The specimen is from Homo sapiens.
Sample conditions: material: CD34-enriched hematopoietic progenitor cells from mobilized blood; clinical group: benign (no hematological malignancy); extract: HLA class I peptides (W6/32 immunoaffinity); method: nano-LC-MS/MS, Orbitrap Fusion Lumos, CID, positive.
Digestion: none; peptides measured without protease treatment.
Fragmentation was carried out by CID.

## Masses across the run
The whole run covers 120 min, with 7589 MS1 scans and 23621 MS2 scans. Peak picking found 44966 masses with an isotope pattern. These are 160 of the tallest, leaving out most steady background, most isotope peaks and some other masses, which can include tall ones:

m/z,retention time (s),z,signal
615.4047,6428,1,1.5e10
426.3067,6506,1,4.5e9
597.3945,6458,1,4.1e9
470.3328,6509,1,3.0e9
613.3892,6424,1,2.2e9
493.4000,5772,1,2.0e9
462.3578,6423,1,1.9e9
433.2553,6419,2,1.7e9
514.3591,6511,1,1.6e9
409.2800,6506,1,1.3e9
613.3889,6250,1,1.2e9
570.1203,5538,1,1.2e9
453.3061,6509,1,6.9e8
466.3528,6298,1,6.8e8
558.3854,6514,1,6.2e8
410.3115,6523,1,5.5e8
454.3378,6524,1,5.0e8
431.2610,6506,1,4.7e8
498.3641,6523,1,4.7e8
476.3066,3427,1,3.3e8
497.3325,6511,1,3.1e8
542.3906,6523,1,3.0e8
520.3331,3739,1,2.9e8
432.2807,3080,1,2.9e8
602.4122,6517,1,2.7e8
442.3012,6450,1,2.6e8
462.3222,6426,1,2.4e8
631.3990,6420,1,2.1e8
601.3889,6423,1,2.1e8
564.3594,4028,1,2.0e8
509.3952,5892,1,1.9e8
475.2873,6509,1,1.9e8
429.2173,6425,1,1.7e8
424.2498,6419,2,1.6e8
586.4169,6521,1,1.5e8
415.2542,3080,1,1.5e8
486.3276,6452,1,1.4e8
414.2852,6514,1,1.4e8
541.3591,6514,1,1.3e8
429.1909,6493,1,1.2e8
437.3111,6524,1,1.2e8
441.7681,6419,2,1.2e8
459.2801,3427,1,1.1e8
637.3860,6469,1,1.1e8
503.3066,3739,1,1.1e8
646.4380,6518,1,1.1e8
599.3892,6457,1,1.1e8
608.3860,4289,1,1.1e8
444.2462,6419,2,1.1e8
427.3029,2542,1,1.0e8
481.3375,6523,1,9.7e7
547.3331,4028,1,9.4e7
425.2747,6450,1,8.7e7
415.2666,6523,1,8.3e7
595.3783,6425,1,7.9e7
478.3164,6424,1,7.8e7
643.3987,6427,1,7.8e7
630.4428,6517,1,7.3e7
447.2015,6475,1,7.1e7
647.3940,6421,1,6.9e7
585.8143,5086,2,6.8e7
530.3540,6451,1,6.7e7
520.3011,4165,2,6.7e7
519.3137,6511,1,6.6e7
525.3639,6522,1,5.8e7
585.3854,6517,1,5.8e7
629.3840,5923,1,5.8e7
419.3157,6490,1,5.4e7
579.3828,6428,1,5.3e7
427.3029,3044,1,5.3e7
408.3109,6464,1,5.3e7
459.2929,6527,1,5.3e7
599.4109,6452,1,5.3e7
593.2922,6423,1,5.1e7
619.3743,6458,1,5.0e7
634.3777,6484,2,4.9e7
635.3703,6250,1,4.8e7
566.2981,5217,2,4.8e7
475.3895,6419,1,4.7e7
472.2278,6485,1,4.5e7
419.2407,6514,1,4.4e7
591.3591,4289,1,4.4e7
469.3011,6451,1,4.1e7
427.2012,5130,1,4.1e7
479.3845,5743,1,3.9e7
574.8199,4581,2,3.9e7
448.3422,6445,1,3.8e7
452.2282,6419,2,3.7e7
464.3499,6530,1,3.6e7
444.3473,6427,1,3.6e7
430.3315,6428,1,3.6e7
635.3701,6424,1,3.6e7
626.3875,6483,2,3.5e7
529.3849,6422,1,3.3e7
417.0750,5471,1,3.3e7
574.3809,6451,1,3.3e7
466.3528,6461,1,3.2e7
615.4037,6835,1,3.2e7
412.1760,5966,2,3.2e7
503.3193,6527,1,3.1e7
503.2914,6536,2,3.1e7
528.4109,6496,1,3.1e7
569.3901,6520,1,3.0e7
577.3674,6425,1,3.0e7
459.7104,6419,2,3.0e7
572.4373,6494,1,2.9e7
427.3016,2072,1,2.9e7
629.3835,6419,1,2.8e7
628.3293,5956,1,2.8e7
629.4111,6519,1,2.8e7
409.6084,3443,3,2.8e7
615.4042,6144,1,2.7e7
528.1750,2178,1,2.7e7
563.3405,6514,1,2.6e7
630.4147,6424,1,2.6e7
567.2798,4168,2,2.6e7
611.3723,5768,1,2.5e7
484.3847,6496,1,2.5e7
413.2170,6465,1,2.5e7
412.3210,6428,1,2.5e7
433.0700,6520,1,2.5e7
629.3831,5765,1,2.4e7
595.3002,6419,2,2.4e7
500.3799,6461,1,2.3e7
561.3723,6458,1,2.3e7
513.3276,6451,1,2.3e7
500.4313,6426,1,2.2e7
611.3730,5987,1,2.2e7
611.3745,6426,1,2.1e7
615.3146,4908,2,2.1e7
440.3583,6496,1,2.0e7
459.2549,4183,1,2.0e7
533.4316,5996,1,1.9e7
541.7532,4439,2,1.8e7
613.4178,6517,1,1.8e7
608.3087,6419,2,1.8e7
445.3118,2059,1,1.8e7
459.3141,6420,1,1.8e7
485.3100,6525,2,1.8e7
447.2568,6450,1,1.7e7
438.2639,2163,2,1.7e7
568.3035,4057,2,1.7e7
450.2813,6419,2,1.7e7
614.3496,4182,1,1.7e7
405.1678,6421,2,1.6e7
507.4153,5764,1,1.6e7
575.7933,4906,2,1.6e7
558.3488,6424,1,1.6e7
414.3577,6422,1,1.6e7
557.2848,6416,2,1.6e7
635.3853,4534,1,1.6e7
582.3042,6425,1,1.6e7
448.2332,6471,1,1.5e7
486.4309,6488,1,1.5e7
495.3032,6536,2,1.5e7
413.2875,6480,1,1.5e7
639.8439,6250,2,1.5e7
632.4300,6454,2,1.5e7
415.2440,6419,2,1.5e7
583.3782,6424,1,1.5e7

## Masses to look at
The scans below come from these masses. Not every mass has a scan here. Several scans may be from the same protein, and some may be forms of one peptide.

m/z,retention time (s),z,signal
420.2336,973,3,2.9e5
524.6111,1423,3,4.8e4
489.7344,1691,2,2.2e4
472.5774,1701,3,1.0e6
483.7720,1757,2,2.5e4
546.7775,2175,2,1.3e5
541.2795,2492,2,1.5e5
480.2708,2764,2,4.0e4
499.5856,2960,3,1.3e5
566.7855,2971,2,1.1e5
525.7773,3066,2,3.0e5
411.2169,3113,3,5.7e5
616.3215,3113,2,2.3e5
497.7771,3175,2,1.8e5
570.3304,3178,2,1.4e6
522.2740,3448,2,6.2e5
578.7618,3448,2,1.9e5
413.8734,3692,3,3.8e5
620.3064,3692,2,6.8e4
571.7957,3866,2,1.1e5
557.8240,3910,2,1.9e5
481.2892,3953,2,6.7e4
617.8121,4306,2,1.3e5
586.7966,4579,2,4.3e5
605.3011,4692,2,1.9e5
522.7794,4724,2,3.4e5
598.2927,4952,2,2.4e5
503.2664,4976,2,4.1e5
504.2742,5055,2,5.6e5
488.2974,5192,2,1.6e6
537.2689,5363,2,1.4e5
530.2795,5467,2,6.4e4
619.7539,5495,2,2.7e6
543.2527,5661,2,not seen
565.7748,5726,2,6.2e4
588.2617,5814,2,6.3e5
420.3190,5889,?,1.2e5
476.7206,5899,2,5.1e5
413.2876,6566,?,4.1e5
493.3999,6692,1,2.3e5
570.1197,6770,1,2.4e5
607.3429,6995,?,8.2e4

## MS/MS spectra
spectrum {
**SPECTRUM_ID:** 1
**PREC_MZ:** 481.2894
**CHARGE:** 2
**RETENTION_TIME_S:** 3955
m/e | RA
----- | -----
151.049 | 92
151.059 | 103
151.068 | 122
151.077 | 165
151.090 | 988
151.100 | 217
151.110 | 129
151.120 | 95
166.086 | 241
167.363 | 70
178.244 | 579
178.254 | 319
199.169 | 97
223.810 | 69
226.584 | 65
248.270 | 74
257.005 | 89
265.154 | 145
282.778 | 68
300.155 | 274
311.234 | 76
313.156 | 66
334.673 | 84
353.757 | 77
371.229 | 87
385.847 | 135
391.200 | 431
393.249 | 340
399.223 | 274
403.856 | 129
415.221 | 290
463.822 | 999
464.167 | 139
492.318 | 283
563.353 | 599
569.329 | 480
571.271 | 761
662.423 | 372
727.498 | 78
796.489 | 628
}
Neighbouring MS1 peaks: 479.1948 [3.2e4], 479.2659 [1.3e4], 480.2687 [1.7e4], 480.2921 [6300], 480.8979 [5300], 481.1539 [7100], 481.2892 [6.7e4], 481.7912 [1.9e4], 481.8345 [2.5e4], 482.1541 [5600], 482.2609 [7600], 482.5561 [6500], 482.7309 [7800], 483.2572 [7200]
Peak identities: 166.086 = y1 | 265.154 = y2 | 300.155 = b3 | 371.229 = a4 | 393.249 = y3 | 399.223 = b4 | 492.318 = y4 | 563.353 = y5 | 569.329 = b6 | 662.423 = y6 | 796.489 = b8
Call: GELVAVKVF (confidence 99%)
Source protein: Inhibitor of nuclear factor kappa-B kinase subunit epsilon (IKBKE, Q14164)

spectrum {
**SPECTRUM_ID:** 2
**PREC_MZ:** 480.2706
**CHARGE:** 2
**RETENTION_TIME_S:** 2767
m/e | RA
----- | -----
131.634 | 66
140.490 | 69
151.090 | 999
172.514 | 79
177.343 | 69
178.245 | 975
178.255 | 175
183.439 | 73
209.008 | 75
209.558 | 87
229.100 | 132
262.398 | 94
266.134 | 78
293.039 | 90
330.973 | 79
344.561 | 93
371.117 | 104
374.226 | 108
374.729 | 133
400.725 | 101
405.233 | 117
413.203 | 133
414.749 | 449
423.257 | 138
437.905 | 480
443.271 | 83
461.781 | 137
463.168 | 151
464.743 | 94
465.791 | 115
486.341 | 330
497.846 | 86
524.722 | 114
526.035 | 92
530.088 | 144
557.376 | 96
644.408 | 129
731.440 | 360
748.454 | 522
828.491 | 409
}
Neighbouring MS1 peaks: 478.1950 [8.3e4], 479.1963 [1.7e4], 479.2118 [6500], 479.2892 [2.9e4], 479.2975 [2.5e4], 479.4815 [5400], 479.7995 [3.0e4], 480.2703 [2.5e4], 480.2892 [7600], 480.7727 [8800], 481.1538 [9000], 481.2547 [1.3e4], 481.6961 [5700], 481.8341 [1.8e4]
Peak identities: 229.100 = b2 | 414.749 = y8 2+ | 486.341 = y4 | 557.376 = y5 | 644.408 = y6 | 731.440 = y7 | 828.491 = y8
Call: MPSSAVRVL (confidence 99%)
Source protein: Sperm-associated antigen 16 protein (SPAG16, Q8N0X2)

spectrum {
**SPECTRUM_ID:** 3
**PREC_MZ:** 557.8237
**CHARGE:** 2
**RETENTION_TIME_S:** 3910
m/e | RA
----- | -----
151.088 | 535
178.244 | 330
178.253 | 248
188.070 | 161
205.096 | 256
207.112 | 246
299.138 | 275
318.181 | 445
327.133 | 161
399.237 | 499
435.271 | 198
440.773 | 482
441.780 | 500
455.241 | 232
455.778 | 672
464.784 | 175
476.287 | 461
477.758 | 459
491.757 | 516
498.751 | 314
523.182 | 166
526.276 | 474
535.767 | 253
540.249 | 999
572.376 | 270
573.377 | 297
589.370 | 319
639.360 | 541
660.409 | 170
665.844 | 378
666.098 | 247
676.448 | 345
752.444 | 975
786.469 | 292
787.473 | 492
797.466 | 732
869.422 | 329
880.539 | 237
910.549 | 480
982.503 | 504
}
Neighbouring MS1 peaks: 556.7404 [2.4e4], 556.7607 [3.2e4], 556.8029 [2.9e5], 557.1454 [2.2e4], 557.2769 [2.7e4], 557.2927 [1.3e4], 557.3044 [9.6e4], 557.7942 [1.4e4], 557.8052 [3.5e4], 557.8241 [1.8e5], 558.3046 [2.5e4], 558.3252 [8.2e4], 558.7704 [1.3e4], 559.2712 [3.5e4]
Peak identities: 205.096 = y1 | 207.112 = a2 | 318.181 = y2 | 399.237 = b7 2+ | 435.271 = internal-ILAH | 440.773 = y7 2+ | 455.241 = y3 | 455.778 = b8 2+ | 476.287 = b4 | 526.276 = y4 | 589.370 = b5 | 639.360 = y5 | 660.409 = b6 | 752.444 = y6 | 797.466 = b7 | 880.539 = y7 | 910.549 = b8
Call: AYKILAHLW (confidence 99%)
Source protein: Replication factor C subunit 2 (RFC2, P35250)

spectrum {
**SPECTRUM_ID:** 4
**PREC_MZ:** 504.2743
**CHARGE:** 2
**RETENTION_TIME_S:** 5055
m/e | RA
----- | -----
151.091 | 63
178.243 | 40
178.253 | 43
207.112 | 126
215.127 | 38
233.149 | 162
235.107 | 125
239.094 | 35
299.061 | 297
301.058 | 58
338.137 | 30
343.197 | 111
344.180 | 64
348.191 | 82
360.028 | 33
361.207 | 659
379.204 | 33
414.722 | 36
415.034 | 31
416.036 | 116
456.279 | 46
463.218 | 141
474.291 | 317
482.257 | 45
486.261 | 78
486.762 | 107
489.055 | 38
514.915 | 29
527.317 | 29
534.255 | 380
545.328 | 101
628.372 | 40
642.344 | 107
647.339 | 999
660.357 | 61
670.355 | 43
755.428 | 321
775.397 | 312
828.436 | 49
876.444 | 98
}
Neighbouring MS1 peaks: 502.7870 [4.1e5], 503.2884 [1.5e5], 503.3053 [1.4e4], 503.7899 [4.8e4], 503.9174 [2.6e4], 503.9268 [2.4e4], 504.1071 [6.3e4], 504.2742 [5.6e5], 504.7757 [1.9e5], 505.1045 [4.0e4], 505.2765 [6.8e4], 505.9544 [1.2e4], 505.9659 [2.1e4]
Peak identities: 207.112 = a2 | 233.149 = y2 | 235.107 = b2 | 343.197 = y3-H2O | 344.180 = y3-NH3 | 348.191 = b3 | 361.207 = y3 | 456.279 = y4-H2O | 463.218 = b4 | 474.291 = y4 | 527.317 = y5-H2O | 534.255 = b5 | 545.328 = y5 | 642.344 = y6-H2O | 647.339 = b6 | 660.357 = y6 | 755.428 = y7-H2O | 775.397 = b7 | 876.444 = b8
Call: AYLDALQTL (confidence 99%)
Source protein: KAT8 regulatory NSL complex subunit 3 (KANSL3, Q9P2N6)

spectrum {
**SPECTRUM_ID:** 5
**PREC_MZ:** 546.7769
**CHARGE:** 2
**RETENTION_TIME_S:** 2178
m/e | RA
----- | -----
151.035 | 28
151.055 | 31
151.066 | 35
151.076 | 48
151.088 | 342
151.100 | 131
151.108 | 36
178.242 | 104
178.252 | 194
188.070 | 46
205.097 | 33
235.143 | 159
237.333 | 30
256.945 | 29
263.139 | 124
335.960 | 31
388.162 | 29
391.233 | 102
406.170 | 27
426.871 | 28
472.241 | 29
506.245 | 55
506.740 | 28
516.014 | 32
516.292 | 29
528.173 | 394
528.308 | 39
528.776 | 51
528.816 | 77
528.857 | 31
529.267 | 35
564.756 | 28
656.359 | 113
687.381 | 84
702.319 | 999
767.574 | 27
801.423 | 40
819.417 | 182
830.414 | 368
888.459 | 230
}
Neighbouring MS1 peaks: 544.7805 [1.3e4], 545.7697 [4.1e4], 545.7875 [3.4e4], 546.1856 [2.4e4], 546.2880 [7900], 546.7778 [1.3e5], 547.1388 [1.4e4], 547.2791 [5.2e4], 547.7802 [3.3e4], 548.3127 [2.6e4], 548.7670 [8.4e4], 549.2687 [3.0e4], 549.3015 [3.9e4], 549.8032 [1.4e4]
Peak identities: 205.097 = y1 | 235.143 = a2 | 263.139 = b2 | 388.162 = y3-H2O | 391.233 = b3 | 406.170 = y3 | 687.381 = b6 | 702.319 = y6 | 801.423 = b7 | 830.414 = y7 | 888.459 = b8
Call: VYKPAQNSW (confidence 99%)
Source protein: Kelch repeat and BTB domain-containing protein 7 (KBTBD7, Q8WVZ9) (or a close relative)

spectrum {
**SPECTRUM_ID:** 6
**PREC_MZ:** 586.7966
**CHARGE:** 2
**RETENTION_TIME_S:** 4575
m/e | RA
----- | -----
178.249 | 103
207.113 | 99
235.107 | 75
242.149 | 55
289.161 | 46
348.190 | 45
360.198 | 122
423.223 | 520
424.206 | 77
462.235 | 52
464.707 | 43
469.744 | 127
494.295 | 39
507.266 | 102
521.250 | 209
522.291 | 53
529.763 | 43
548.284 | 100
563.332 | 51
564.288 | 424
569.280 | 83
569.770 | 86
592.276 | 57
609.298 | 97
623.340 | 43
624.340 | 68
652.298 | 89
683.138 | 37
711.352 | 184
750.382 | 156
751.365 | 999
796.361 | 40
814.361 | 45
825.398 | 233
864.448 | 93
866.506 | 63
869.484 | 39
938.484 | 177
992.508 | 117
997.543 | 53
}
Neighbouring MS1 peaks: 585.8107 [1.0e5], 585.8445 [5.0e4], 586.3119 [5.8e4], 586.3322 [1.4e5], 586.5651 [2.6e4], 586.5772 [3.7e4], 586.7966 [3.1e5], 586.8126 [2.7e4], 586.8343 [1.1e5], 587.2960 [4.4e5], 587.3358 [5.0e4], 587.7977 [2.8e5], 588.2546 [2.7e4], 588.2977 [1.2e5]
Peak identities: 207.113 = a2 | 235.107 = b2 | 289.161 = y2 | 348.190 = b3 | 360.198 = y3 | 462.235 = b4 | 469.744 = y8 2+ | 507.266 = y4 | 564.288 = y5 | 592.276 = b5-NH3 | 609.298 = b5 | 711.352 = y6 | 796.361 = b7-NH3 | 825.398 = y7 | 938.484 = y8
Call: SFLNFGFANR (confidence 99%)
Source protein: Tyrosine-protein phosphatase non-receptor type 22 (PTPN22, Q9Y2R2)
Apparently also in the isolation window: VYPEYVIQY, 2+, precursor 587.30. Ions: 423.223 = y3 | 522.291 = y4 | 652.298 = b5 | 751.365 = b6 | 864.448 = b7 | 992.508 = b8

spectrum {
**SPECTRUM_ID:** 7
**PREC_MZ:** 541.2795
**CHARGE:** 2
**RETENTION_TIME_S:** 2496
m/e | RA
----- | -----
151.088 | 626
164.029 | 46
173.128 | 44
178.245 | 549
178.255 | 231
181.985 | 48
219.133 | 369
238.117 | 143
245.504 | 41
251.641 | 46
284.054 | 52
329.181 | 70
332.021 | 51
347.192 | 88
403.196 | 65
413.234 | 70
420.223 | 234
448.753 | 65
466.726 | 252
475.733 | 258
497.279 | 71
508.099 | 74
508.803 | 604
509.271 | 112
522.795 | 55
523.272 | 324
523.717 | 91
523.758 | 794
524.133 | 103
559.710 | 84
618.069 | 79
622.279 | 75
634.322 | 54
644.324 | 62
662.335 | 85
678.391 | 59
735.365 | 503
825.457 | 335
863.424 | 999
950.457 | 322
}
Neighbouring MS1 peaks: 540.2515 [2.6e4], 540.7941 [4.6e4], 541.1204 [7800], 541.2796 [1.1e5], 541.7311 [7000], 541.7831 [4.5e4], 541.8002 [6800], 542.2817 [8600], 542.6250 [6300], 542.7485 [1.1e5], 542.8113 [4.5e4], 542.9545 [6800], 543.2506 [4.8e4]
Peak identities: 219.133 = y2 | 329.181 = y3-H2O | 347.192 = y3 | 403.196 = b3-NH3 | 420.223 = b3 | 466.726 = b8-H2O 2+ | 475.733 = b8 2+ | 622.279 = b5 | 644.324 = y6-H2O | 662.335 = y6 | 735.365 = b6 | 863.424 = b7 | 950.457 = b8
Call: KYQDSLQSI (confidence 99%)
Source protein: Nesprin-1 (SYNE1, Q8NF91)

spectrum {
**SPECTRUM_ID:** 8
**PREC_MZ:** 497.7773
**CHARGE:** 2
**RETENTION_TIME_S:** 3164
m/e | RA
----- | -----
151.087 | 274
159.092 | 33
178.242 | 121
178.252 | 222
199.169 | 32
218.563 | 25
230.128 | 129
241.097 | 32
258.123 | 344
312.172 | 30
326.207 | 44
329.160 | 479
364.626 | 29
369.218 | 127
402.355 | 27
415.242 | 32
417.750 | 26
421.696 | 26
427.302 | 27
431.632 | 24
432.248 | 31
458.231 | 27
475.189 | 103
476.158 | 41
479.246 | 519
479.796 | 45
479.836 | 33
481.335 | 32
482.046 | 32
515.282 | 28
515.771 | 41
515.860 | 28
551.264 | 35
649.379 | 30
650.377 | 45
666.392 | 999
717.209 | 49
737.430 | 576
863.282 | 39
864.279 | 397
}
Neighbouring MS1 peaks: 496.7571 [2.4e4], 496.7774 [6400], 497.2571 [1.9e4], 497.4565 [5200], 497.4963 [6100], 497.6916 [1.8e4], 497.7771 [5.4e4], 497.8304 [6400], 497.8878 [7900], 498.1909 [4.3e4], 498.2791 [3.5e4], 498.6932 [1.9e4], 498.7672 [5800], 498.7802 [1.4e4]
Peak identities: 159.092 = immonium W | 230.128 = a2 | 258.123 = b2 | 329.160 = b3 | 369.218 = y7 2+ | 666.392 = y6 | 737.430 = y7
Call: AWAVVKSPH (confidence 50%)
Source protein: Leucine-rich repeat-containing protein 70 (LRRC70, Q7Z2Q7), if the peptide is right

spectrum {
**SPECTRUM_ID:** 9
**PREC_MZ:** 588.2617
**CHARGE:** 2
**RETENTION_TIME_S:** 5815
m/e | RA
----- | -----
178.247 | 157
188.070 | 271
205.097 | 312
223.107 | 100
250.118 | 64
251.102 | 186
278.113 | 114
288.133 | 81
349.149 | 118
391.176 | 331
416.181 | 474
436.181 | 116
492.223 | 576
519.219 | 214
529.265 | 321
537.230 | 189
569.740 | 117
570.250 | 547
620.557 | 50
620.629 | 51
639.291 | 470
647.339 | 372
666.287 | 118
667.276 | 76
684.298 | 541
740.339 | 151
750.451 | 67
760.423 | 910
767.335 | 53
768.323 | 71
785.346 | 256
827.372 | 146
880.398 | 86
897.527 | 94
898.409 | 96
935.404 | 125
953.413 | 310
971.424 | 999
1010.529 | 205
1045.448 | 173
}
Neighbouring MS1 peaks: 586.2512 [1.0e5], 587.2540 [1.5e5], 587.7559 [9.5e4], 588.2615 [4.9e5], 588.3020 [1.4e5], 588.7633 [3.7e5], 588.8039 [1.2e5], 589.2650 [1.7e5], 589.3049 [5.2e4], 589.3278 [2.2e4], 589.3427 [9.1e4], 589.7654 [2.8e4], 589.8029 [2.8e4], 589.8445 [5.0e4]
Peak identities: 205.097 = y1 | 250.118 = a2 | 278.113 = b2 | 288.133 = internal-TW | 349.149 = b3 | 391.176 = y2 | 436.181 = b4 | 492.223 = y3 | 519.219 = b5-H2O | 537.230 = b5 | 639.291 = y4 | 666.287 = b6-H2O | 667.276 = b6-NH3 | 684.298 = b6 | 740.339 = y5 | 767.335 = b7-H2O | 768.323 = b7-NH3 | 785.346 = b7 | 827.372 = y6 | 880.398 = y7-H2O | 898.409 = y7 | 953.413 = b8-H2O | 971.424 = b8
Call: NYASTFTWW (confidence 99%)
Source protein: Methylsterol monooxygenase 1 (MSMO1, Q15800)

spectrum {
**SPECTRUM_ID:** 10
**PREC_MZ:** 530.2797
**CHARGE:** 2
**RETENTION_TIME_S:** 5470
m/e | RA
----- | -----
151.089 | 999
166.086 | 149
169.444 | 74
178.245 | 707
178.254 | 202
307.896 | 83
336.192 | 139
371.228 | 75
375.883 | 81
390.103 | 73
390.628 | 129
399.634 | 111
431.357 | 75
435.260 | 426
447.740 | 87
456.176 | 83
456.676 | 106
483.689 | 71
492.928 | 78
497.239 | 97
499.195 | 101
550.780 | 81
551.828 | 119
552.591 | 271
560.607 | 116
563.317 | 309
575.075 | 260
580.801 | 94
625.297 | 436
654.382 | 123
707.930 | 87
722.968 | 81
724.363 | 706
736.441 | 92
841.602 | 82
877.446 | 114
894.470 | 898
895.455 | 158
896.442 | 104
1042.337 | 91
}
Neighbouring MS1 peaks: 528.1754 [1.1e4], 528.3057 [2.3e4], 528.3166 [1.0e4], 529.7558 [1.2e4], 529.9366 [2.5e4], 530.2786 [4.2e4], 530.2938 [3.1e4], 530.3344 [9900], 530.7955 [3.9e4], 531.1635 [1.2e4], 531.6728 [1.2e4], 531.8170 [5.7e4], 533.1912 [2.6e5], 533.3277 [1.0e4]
Peak identities: 166.086 = y1 | 336.192 = y3 | 435.260 = y4 | 497.239 = b4 | 563.317 = y5 | 625.297 = b5 | 724.363 = b6 | 877.446 = b8-NH3 | 894.470 = b8
Call: LYGYQVGLF (confidence 99%)
Source protein: Serine beta-lactamase-like protein LACTB, mitochondrial (LACTB, P83111)

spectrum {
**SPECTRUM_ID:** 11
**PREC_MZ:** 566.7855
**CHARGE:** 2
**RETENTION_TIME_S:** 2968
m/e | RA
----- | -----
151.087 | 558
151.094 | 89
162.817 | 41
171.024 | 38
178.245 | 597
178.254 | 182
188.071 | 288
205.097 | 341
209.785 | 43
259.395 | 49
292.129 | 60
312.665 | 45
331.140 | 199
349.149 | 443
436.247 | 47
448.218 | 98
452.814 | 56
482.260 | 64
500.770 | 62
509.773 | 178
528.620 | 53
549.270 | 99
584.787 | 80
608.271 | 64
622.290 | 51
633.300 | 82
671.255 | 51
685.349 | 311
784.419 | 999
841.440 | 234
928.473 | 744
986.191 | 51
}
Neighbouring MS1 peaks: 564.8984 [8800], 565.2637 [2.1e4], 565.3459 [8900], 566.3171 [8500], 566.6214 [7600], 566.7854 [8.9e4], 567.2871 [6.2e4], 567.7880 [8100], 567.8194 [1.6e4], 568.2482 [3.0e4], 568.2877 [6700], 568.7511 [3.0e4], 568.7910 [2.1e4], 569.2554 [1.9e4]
Peak identities: 205.097 = y1 | 292.129 = y2 | 331.140 = y3-H2O | 349.149 = y3 | 448.218 = y4 | 482.260 = b4-H2O | 633.300 = y6 | 685.349 = b6 | 784.419 = b7 | 841.440 = b8 | 928.473 = b9
Call: KELENAVGSW (confidence 99%)
Source protein: Nesprin-1 (SYNE1, Q8NF91)

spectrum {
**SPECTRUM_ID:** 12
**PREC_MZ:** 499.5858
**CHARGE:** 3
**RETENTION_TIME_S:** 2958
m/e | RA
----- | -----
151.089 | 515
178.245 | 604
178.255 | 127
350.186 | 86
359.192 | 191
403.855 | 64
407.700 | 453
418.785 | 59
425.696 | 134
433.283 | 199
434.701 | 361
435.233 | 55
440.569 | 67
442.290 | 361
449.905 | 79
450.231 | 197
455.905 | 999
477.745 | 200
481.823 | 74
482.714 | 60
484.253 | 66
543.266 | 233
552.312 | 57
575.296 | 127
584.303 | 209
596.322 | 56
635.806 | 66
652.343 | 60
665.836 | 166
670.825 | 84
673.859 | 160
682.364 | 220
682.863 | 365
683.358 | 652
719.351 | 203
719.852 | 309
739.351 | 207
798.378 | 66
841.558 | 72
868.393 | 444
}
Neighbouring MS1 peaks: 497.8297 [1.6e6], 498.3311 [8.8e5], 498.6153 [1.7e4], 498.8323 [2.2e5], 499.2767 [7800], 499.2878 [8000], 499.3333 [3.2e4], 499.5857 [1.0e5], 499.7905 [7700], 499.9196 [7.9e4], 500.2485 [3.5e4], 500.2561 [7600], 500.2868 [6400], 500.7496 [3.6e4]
Peak identities: 350.186 = b5 2+ | 407.700 = b6 2+ | 477.745 = y7 2+ | 543.266 = b4 | 584.303 = b9-NH3 2+ | 665.836 = b10-NH3 2+ | 670.825 = y10 2+ | 683.358 = y5 | 798.378 = y6
Call: RAWERDLRTYM (confidence 90%)
Source protein: G patch domain and ankyrin repeat-containing protein 1 (GPANK1, O95872)

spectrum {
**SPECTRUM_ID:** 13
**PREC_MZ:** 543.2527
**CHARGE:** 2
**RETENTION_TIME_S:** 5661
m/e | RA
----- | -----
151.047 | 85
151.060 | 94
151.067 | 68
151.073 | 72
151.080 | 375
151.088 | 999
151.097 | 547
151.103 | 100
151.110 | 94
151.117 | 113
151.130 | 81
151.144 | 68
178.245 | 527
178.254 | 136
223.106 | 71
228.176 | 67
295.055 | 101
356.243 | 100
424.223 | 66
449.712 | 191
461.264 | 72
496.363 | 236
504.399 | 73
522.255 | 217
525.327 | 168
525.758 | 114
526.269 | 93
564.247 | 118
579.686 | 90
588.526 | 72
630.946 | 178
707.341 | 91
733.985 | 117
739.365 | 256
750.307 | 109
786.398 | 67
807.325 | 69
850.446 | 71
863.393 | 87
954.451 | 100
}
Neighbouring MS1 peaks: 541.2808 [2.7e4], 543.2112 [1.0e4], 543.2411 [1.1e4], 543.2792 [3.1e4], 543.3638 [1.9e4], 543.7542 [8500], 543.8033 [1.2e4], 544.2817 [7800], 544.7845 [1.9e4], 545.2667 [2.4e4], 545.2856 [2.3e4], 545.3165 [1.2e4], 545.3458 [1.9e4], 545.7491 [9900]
Peak identities: 223.106 = y2 | 522.255 = y5 | 564.247 = b5 | 750.307 = b7 | 863.393 = b8
Call: VFDMAGEIGF (confidence 90%)
Source protein: Antizyme inhibitor 1 (AZIN1, O14977)

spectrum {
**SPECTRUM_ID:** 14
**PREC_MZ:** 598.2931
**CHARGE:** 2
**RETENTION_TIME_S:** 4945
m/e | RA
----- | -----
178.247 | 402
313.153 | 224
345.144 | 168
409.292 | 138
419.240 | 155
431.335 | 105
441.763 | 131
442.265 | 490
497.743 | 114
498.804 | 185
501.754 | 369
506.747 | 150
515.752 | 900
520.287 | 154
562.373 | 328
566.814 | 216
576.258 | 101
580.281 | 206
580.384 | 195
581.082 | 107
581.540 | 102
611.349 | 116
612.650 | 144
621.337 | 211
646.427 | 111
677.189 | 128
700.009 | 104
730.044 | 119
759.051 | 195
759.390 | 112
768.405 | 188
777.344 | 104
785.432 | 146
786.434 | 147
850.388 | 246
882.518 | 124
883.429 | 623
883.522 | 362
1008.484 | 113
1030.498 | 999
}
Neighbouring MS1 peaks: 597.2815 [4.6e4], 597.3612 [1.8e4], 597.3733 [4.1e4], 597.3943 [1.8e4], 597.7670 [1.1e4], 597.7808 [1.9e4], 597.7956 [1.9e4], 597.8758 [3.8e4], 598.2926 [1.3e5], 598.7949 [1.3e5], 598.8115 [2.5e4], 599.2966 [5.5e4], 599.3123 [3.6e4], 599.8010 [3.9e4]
Peak identities: 313.153 = y2 | 419.240 = b3 | 506.747 = b8-H2O 2+ | 515.752 = b8 2+ | 520.287 = b4 | 621.337 = b5 | 768.405 = b6 | 777.344 = y6 | 883.429 = b7 | 1030.498 = b8
Call: RYVTTFDFF (confidence 99%)
Source protein: Polycystin-2 (PKD2, Q13563)

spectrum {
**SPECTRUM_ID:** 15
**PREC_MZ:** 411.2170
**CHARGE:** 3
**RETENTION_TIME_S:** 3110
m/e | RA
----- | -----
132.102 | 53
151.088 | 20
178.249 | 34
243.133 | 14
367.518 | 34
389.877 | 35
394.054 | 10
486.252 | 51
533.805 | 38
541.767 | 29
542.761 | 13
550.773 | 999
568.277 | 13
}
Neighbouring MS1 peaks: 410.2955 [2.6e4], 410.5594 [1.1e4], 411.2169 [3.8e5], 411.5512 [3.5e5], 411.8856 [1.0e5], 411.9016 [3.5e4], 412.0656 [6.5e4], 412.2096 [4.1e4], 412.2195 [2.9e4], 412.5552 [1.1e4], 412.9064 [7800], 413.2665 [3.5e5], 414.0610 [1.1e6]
Peak identities: 132.102 = y1 | 243.133 = y2-H2O | 486.252 = b7 2+ | 541.767 = b8-H2O 2+ | 550.773 = b8 2+ | 568.277 = b4
Call: KYFEKQFEL (confidence 90%)
Source protein: Deoxyribonuclease TATDN1 (TATDN1, Q6P1N9)

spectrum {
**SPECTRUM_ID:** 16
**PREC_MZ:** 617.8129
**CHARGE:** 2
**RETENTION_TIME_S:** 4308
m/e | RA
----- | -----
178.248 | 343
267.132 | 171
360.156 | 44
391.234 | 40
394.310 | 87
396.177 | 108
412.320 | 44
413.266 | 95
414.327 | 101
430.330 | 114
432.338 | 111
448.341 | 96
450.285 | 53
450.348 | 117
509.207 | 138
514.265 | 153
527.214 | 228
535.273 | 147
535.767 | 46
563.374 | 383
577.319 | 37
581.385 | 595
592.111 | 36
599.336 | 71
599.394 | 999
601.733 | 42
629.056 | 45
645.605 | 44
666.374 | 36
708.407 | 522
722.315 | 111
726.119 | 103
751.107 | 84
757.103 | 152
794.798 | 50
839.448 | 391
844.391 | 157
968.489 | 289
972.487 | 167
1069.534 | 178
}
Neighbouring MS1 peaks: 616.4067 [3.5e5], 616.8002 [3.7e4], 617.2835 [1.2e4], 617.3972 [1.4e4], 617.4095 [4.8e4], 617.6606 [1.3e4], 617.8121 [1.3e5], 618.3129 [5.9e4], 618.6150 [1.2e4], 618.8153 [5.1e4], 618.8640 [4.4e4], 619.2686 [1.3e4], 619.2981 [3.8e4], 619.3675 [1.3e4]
Peak identities: 267.132 = y2 | 360.156 = internal-VME | 391.234 = b3 | 396.177 = y3 | 509.207 = y4-H2O | 527.214 = y4 | 535.273 = b9 2+ | 708.407 = b6 | 839.448 = b7 | 844.391 = y7 | 968.489 = b8 | 972.487 = y8 | 1069.534 = b9
Call: VYKAFVMETF (confidence 99%)
Source protein: BOS complex subunit TMEM147 (TMEM147, Q9BVK8)

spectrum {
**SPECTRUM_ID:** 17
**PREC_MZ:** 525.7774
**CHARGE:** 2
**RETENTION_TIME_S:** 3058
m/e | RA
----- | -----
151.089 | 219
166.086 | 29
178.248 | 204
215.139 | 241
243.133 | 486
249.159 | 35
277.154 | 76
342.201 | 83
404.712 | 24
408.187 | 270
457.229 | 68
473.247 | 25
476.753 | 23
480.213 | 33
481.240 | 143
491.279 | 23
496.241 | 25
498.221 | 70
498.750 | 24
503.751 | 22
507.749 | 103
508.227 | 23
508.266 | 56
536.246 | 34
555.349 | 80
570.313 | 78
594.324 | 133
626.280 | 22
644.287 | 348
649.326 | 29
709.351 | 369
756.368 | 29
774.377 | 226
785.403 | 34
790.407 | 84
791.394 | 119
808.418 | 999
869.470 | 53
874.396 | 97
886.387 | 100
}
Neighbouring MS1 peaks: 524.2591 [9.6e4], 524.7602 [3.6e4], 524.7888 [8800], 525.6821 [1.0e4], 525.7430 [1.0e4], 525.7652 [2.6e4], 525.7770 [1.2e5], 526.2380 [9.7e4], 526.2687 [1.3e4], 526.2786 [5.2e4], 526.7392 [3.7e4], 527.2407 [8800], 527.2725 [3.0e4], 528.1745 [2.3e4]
Peak identities: 215.139 = a2 | 243.133 = b2 | 342.201 = b3 | 404.712 = y7 2+ | 457.229 = b4 | 481.240 = y4 | 570.313 = b5 | 594.324 = y5 | 709.351 = y6 | 790.407 = y7-H2O | 791.394 = y7-NH3 | 808.418 = y7 | 869.470 = b8
Call: LEVDLKNGY (confidence 99%)
Source protein: Serine/arginine-rich splicing factor 4 (SRSF4, Q08170) (or a close relative)

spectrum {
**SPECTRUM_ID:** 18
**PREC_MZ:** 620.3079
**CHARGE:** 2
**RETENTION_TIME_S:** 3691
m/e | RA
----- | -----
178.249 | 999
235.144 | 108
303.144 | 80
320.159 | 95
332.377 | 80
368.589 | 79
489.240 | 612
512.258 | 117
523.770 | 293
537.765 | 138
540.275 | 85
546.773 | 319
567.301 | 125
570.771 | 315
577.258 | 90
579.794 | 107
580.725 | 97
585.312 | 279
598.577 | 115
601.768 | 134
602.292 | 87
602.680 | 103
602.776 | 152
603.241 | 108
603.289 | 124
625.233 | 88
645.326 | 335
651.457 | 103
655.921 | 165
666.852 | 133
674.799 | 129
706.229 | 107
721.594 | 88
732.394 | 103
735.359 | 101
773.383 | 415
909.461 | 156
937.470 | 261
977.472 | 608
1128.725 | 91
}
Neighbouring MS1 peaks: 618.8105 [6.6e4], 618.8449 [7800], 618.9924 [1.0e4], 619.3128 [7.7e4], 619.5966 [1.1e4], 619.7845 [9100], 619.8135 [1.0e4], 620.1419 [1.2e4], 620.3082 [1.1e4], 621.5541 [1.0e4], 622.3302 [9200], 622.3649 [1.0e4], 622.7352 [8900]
Peak identities: 235.144 = a2 | 303.144 = y2 | 320.159 = b3 | 489.240 = y7 2+ | 537.765 = b8 2+ | 570.771 = y8 2+ | 645.326 = y4 | 773.383 = y5 | 937.470 = b7 | 977.472 = y7
Call: VYGFQWRHF (confidence 99%)
Source protein: Thymidylate synthase (TYMS, P04818)

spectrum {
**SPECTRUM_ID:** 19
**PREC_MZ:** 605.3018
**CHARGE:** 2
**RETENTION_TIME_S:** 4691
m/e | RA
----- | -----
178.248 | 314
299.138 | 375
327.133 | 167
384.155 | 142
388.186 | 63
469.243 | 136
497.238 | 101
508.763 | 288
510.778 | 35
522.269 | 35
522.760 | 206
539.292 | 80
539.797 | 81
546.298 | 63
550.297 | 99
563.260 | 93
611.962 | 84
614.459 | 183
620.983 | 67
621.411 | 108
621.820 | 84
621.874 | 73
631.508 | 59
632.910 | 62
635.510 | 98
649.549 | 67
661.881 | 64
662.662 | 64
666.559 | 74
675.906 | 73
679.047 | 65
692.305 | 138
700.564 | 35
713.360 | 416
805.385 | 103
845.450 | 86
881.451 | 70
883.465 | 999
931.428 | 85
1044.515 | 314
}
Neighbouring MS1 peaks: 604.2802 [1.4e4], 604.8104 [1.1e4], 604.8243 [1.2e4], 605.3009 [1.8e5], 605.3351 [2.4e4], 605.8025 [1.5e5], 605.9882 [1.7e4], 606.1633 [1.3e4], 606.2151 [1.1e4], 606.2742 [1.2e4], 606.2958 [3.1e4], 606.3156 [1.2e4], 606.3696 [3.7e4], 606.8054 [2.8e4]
Peak identities: 299.138 = a2 | 327.133 = b2 | 384.155 = b3 | 469.243 = a4 | 497.238 = b4 | 522.760 = b8 2+ | 550.297 = y4 | 713.360 = y5 | 883.465 = y7 | 931.428 = b7 | 1044.515 = b8
Call: YYGLYRDLF (confidence 99%)
Source protein: Large ribosomal subunit protein mL38 (MRPL38, Q96DV4)

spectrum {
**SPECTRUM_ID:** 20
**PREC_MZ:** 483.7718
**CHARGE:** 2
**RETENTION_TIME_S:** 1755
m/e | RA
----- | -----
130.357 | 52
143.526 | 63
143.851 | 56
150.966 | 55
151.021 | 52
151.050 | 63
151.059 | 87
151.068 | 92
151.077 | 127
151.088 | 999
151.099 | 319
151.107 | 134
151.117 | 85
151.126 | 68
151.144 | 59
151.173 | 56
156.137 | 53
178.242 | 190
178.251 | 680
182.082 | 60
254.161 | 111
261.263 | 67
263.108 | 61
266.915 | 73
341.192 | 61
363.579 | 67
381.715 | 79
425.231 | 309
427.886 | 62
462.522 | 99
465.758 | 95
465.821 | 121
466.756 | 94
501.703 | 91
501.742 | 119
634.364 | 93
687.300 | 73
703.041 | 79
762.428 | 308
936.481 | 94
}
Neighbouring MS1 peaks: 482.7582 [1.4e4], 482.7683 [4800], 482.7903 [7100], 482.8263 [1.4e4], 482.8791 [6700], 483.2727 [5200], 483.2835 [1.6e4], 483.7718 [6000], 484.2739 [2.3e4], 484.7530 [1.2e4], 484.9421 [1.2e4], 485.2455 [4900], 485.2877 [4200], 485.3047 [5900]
Peak identities: 254.161 = b2 | 341.192 = b3 | 381.715 = b7 2+ | 425.231 = b8 2+ | 634.364 = b6 | 762.428 = b7
Call: RPSPPVQSV (confidence 75%)
Source protein: Peroxisome proliferator-activated receptor gamma coactivator-related protein 1 (PPRC1, Q5VV67), if the peptide is right

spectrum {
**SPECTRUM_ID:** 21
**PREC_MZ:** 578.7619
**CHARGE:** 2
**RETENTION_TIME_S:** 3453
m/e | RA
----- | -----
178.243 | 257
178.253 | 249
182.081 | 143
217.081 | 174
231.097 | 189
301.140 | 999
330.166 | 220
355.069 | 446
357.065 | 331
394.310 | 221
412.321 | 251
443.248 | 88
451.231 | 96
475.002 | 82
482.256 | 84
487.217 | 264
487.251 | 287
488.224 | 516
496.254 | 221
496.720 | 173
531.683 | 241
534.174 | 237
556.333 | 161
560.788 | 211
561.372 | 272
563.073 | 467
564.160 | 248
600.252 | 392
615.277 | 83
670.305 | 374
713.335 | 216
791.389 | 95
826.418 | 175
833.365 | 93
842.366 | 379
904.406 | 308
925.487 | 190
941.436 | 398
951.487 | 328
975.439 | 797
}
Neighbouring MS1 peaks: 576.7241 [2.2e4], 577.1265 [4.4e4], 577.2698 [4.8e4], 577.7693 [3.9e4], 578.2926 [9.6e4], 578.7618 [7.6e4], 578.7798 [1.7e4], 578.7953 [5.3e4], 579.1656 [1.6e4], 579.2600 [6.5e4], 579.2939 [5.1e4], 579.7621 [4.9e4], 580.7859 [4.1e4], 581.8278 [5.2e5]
Peak identities: 182.081 = y1 | 231.097 = a2 | 487.217 = y4 | 615.277 = y5 | 670.305 = b6 | 833.365 = b7 | 904.406 = b8 | 975.439 = b9
Call: EESPVQYAAY (confidence 99%)
Source protein: Saccharopine dehydrogenase-like oxidoreductase (SCCPDH, Q8NBX0)
Apparently also in the isolation window: TEVLLGHNSW, 2+, precursor 578.29. Ions: 330.166 = b3 | 443.248 = b4 | 556.333 = b5 | 600.252 = y5 | 713.335 = y6 | 826.418 = y7 | 925.487 = y8 | 951.487 = b9

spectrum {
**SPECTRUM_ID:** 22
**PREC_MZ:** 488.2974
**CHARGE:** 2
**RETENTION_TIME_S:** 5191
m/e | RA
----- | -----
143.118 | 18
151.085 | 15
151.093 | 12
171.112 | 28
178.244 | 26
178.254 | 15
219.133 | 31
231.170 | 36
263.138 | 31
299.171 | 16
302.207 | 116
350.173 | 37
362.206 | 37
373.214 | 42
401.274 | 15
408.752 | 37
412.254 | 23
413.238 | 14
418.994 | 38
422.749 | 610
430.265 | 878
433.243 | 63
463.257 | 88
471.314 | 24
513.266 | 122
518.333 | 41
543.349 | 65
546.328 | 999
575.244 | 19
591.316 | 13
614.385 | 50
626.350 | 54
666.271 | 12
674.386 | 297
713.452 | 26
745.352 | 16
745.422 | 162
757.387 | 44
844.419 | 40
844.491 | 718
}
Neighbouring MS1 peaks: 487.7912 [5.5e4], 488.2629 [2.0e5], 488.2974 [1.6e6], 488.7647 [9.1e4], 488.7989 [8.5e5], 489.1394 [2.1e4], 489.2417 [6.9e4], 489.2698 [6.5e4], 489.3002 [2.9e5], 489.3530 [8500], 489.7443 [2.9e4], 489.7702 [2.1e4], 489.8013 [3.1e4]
Peak identities: 143.118 = internal-VA-CO | 171.112 = internal-VA | 231.170 = y2 | 263.138 = b2 | 299.171 = internal-QAV | 302.207 = y3 | 362.206 = b3 | 412.254 = y4-H2O | 413.238 = y4-NH3 | 430.265 = y4 | 433.243 = b4 | 518.333 = a5 | 543.349 = y5 | 546.328 = b5 | 614.385 = y6 | 674.386 = b6 | 713.452 = y7 | 745.422 = b7 | 844.491 = b8
Call: VYVAIQAVL (confidence 99%)
Source protein: Actin-related protein 2 (ACTR2, P61160)

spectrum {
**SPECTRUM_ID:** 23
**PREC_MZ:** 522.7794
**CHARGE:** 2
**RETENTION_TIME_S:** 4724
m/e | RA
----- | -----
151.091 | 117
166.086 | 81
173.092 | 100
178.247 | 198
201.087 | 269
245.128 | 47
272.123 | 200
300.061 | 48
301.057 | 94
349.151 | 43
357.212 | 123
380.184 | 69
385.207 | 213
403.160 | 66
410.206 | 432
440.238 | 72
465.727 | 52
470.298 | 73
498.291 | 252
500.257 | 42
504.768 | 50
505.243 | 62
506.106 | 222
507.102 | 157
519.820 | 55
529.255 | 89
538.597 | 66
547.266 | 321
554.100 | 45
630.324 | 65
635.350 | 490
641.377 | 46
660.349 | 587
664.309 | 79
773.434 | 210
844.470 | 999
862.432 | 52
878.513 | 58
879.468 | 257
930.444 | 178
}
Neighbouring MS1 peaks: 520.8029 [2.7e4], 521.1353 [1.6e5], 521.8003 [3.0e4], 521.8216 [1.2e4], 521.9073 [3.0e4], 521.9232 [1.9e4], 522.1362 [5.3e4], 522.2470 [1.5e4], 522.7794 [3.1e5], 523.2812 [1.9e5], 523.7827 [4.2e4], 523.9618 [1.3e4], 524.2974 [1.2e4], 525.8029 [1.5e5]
Peak identities: 166.086 = y1 | 173.092 = a2 | 201.087 = b2 | 245.128 = internal-PF | 272.123 = b3 | 357.212 = a4 | 385.207 = b4 | 410.206 = y3 | 440.238 = b8 2+ | 470.298 = a5 | 498.291 = b5 | 529.255 = y4-H2O | 547.266 = y4 | 635.350 = b6 | 660.349 = y5 | 773.434 = y6 | 844.470 = y7 | 879.468 = b8
Call: AEALLHPFF (confidence 99%)
Source protein: Dual specificity protein kinase CLK3 (CLK3, P49761)

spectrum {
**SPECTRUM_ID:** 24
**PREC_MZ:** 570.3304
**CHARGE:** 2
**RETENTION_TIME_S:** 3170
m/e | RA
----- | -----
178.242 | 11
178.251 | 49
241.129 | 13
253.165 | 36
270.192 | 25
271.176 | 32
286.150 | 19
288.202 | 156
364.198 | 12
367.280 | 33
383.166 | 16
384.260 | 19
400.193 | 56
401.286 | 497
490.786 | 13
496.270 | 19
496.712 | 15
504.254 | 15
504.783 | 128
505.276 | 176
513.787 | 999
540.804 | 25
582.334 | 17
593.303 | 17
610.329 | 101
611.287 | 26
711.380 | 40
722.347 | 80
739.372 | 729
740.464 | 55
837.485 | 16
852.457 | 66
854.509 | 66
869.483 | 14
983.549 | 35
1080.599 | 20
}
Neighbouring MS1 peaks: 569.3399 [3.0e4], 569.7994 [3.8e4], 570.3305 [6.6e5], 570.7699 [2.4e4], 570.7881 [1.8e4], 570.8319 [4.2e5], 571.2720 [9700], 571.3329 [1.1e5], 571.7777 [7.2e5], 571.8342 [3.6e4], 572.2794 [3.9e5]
Peak identities: 270.192 = y2-H2O | 271.176 = y2-NH3 | 286.150 = b2 | 288.202 = y2 | 383.166 = b3-NH3 | 384.260 = y3-NH3 | 400.193 = b3 | 401.286 = y3 | 496.270 = b8-NH3 2+ | 504.783 = b8 2+ | 582.334 = a5 | 593.303 = b5-NH3 | 610.329 = b5 | 711.380 = a6 | 722.347 = b6-NH3 | 739.372 = b6 | 740.464 = y6 | 837.485 = y7-NH3 | 852.457 = b7 | 854.509 = y7 | 983.549 = y8
Call: RENPLELRL (confidence 99%)
Source protein: Rho GTPase-activating protein 9 (ARHGAP9, Q9BRR9)

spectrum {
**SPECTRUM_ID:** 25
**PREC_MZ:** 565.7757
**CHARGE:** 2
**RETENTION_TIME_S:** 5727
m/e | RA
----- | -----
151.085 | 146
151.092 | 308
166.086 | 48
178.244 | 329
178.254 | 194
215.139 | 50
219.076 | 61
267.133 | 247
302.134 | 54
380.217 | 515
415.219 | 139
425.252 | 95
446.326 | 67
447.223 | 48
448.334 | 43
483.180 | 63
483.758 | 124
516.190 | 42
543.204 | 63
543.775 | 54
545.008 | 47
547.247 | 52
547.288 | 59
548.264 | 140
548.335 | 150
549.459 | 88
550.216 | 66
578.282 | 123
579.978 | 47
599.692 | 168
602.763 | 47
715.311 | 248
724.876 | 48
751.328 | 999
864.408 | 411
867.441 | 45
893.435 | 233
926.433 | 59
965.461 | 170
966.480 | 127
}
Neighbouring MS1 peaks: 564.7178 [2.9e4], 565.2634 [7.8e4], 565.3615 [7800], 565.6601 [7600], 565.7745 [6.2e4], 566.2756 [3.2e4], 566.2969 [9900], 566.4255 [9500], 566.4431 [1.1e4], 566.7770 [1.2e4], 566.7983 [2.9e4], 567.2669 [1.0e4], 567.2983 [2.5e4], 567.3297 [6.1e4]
Peak identities: 166.086 = y1 | 267.133 = y2 | 380.217 = y3 | 751.328 = b6 | 864.408 = b7 | 965.461 = b8
Call: DIFDM[Oxidation]LLTF (confidence 90%)
Source protein: ADP-ribosylation factor-like protein 2-binding protein (ARL2BP, Q9Y2Y0)

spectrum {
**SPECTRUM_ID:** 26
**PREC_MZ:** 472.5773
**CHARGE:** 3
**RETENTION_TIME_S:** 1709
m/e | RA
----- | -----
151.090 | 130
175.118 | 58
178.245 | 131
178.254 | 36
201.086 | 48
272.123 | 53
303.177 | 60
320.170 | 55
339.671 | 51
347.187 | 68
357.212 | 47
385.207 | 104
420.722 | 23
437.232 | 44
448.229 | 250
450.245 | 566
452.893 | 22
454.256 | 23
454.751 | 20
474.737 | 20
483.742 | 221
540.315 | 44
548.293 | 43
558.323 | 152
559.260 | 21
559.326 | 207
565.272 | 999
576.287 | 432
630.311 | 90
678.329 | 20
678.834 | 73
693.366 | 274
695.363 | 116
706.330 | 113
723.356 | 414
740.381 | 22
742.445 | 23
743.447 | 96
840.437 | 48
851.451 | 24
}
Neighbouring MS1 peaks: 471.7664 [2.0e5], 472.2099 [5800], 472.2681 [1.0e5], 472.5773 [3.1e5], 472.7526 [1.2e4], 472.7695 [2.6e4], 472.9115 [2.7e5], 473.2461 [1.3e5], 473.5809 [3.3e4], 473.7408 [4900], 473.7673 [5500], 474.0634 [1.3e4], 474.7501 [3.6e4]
Peak identities: 175.118 = y1 | 303.177 = y2 | 320.170 = b2 | 347.187 = y5 2+ | 420.722 = y6 2+ | 448.229 = b3 | 450.245 = y3 | 474.737 = b7-H2O 2+ | 483.742 = b7 2+ | 548.293 = a4 | 559.260 = b4-NH3 | 565.272 = y4 | 576.287 = b4 | 630.311 = y9 2+ | 693.366 = y5 | 695.363 = a5 | 706.330 = b5-NH3 | 723.356 = b5 | 840.437 = y6 | 851.451 = b6
Call: RYQQFKDFQR (confidence 99%)
Source protein: Spliceosome RNA helicase DDX39B (DDX39B, Q13838) (or a close relative)

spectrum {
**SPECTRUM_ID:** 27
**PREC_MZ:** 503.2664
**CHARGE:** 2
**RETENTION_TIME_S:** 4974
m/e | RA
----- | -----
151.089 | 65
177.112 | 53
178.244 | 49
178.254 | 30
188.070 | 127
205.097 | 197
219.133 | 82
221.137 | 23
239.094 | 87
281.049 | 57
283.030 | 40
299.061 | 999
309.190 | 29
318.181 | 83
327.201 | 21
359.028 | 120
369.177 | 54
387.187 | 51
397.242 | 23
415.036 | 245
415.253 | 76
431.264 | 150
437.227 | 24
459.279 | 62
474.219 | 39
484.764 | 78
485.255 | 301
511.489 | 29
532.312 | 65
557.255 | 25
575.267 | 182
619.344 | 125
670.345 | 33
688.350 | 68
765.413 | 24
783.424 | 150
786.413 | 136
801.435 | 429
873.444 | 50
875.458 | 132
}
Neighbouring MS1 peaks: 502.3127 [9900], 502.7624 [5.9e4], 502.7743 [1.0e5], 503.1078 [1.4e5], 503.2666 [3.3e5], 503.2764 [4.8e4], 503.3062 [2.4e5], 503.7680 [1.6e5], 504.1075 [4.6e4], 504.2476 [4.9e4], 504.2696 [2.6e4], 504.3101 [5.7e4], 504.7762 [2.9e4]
Peak identities: 205.097 = y1 | 318.181 = y2 | 369.177 = b4-H2O | 387.187 = b4 | 415.253 = internal-STLI | 431.264 = y3 | 474.219 = b5 | 532.312 = y4 | 557.255 = b6-H2O | 575.267 = b6 | 619.344 = y5 | 670.345 = b7-H2O | 688.350 = b7 | 783.424 = b8-H2O | 801.435 = b8
Call: AESVSTLIW (confidence 99%)
Source protein: IST1 homolog (IST1, P53990)

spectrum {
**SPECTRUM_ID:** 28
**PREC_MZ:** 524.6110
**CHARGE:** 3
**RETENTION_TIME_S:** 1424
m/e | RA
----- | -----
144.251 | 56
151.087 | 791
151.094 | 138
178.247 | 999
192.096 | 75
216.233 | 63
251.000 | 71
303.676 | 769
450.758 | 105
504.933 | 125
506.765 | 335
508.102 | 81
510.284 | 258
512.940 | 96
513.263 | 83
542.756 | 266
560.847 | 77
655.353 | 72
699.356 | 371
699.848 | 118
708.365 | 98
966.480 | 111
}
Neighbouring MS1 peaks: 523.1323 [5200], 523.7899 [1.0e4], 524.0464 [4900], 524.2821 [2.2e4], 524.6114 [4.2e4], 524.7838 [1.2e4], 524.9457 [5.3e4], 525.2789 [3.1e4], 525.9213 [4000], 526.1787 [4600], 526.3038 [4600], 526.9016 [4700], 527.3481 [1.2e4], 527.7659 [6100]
Peak identities: 303.676 = y4 2+ | 699.356 = b10 2+ | 699.848 = y10-NH3 2+ | 708.365 = y10 2+ | 966.480 = b7
Call: RYQQFKDFQRR (confidence 90%)
Source protein: Spliceosome RNA helicase DDX39B (DDX39B, Q13838) (or a close relative)

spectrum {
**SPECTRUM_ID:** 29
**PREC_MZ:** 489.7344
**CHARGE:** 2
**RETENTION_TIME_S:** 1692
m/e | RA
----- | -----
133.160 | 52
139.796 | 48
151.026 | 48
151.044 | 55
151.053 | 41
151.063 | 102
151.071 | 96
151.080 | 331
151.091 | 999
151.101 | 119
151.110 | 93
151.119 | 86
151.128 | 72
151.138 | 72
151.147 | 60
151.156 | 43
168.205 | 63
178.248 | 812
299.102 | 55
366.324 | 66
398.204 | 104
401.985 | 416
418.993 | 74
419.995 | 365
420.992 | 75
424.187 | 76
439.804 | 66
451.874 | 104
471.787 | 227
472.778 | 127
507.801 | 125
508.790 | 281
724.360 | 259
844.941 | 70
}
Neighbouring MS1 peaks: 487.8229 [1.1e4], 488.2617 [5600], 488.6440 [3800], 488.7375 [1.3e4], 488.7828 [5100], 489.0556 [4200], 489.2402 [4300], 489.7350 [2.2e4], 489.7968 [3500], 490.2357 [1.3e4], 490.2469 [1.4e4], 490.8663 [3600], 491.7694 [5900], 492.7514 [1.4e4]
Peak identities: no ion series assigned
Call: unknown

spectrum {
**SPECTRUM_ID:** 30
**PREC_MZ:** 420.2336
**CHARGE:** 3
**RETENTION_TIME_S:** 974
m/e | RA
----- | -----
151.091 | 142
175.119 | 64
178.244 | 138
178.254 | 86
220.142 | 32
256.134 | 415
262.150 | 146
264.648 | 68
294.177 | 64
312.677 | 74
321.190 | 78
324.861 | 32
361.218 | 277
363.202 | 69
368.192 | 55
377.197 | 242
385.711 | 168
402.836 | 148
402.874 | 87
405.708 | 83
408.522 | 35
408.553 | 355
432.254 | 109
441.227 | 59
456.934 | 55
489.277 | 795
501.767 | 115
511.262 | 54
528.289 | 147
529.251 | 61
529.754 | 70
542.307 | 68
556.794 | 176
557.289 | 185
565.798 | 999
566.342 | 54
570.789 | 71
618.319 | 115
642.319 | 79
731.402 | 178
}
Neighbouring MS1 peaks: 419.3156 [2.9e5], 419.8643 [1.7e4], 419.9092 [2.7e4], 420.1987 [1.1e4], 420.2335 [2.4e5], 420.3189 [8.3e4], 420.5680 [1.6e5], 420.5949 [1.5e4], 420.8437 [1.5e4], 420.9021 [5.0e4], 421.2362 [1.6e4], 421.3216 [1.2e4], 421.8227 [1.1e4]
Peak identities: 175.119 = y1 | 256.134 = b4-NH3 2+ | 262.150 = y2 | 264.648 = b4 2+ | 312.677 = b5-NH3 2+ | 321.190 = b5 2+ | 361.218 = y3 | 377.197 = b6-NH3 2+ | 385.711 = b6 2+ | 405.708 = b7-NH3 2+ | 432.254 = y4 | 441.227 = b8-NH3 2+ | 489.277 = y5 | 501.767 = y9 2+ | 511.262 = b4-NH3 | 528.289 = b4 | 556.794 = y10-H2O 2+ | 557.289 = y10-NH3 2+ | 565.798 = y10 2+ | 618.319 = y6 | 731.402 = y7
Call: KQRDLEGAVSR (confidence 99%)
Source protein: Pinin (PNN, Q9H307)

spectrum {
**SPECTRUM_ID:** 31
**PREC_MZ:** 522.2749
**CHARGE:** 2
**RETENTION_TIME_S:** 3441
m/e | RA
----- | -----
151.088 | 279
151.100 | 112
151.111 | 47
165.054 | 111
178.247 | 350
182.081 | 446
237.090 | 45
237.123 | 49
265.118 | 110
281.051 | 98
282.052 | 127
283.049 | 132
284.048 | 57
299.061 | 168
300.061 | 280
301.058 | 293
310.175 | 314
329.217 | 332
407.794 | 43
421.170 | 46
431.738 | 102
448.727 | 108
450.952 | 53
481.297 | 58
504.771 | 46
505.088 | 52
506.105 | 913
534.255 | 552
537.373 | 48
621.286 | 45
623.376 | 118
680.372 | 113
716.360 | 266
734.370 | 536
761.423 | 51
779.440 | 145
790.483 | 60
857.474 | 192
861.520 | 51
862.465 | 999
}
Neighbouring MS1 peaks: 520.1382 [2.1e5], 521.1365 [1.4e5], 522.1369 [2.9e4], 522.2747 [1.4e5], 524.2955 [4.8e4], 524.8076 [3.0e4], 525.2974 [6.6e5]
Peak identities: 182.081 = y1 | 310.175 = y2 | 329.217 = internal-SIK | 421.170 = b4 | 431.738 = b8 2+ | 534.255 = b5 | 621.286 = b6 | 623.376 = y5 | 716.360 = b7-H2O | 734.370 = b7 | 857.474 = y7 | 862.465 = b8
Call: GEYAISIKY (confidence 99%)
Source protein: Guanine nucleotide exchange factor VAV3 (VAV3, Q9UKW4)

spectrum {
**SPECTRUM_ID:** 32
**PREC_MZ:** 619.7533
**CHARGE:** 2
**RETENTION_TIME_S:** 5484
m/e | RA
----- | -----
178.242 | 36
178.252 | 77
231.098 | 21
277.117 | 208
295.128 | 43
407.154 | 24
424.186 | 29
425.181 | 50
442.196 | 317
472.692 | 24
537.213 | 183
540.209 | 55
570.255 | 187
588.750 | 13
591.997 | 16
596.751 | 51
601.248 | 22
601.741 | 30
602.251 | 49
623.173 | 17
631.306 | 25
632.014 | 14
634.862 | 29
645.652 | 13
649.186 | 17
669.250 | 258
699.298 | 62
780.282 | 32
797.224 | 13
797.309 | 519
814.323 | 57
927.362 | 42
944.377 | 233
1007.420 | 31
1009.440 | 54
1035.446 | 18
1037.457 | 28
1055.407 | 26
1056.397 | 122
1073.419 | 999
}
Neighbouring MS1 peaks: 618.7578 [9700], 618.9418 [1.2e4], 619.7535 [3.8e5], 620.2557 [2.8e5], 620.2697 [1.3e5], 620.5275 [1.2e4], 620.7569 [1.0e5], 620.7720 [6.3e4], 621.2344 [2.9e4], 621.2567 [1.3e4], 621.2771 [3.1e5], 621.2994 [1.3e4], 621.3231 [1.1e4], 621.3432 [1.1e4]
Peak identities: 277.117 = y2-H2O | 295.128 = y2 | 424.186 = y3-H2O | 425.181 = b3 | 442.196 = y3 | 540.209 = b4 | 570.255 = y4 | 669.250 = b5 | 699.298 = y5 | 780.282 = b6-NH3 | 797.309 = b6 | 814.323 = y6 | 944.377 = b7 | 1055.407 = b8-H2O | 1056.397 = b8-NH3 | 1073.419 = b8
Call: NYFDEQFEF (confidence 99%)
Source protein: Small RNA 2'-O-methyltransferase (HENMT1, Q5T8I9)

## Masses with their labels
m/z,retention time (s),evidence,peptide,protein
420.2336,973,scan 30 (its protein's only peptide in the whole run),KQRDLEGAVSR,PNN (rests on one peptide)
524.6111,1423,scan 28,RYQQFKDFQRR,DDX39B (or a close relative)
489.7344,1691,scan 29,unlabelled,-
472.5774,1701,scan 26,RYQQFKDFQR,DDX39B (or a close relative)
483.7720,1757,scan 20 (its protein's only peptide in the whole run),RPSPPVQSV (uncertain),"PPRC1, if the peptide is right (rests on one peptide)"
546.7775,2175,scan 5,VYKPAQNSW,KBTBD7 (or a close relative)
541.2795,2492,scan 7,KYQDSLQSI,SYNE1
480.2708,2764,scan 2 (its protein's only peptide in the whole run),MPSSAVRVL,SPAG16 (rests on one peptide)
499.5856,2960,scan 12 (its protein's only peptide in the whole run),RAWERDLRTYM,GPANK1 (rests on one peptide)
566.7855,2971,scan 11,KELENAVGSW,SYNE1
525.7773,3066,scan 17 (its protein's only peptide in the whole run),LEVDLKNGY,SRSF4 (or a close relative) (rests on one peptide)
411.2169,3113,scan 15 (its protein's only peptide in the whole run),KYFEKQFEL,TATDN1 (rests on one peptide)
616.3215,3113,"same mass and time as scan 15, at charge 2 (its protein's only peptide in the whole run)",KYFEKQFEL,TATDN1 (rests on one peptide)
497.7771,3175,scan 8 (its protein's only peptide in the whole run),AWAVVKSPH (only a guess),"LRRC70, if the peptide is right (rests on one peptide)"
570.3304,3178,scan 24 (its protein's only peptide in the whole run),RENPLELRL,ARHGAP9 (rests on one peptide)
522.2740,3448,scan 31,GEYAISIKY,VAV3
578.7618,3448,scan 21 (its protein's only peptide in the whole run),EESPVQYAAY,SCCPDH (rests on one peptide)
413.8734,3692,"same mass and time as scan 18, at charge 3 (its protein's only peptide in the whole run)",VYGFQWRHF,TYMS (rests on one peptide)
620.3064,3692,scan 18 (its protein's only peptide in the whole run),VYGFQWRHF,TYMS (rests on one peptide)
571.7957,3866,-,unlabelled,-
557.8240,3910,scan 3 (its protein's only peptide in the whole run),AYKILAHLW,RFC2 (rests on one peptide)
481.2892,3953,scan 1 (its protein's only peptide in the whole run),GELVAVKVF,IKBKE (rests on one peptide)
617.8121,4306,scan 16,VYKAFVMETF,TMEM147
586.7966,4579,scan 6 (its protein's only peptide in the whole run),SFLNFGFANR,PTPN22 (rests on one peptide)
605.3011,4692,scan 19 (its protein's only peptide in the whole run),YYGLYRDLF,MRPL38 (rests on one peptide)
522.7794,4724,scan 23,AEALLHPFF,CLK3
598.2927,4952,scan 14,RYVTTFDFF,PKD2
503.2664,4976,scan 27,AESVSTLIW,IST1
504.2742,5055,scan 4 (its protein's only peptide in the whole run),AYLDALQTL,KANSL3 (rests on one peptide)
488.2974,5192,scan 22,VYVAIQAVL,ACTR2
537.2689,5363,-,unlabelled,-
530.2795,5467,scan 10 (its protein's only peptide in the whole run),LYGYQVGLF,LACTB (rests on one peptide)
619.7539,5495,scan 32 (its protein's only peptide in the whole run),NYFDEQFEF,HENMT1 (rests on one peptide)
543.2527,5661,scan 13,VFDMAGEIGF,AZIN1
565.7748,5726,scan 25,DIFDM[Oxidation]LLTF,ARL2BP
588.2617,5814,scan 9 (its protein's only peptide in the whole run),NYASTFTWW,MSMO1 (rests on one peptide)
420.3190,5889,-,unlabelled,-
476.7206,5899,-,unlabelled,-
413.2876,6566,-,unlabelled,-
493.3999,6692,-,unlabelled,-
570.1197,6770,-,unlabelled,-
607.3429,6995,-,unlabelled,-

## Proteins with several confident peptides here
- Scans 7 and 11: 2 peptides of Nesprin-1 (SYNE1, Q8NF91). These scans cover residues 5967-5975 and 7715-7724 of its 8797 residues.
- Scans 26 and 28: 2 peptides of Spliceosome RNA helicase DDX39B (DDX39B, Q13838). These scans cover residues 329-339 of its 428 residues. Each could also come from a close relative.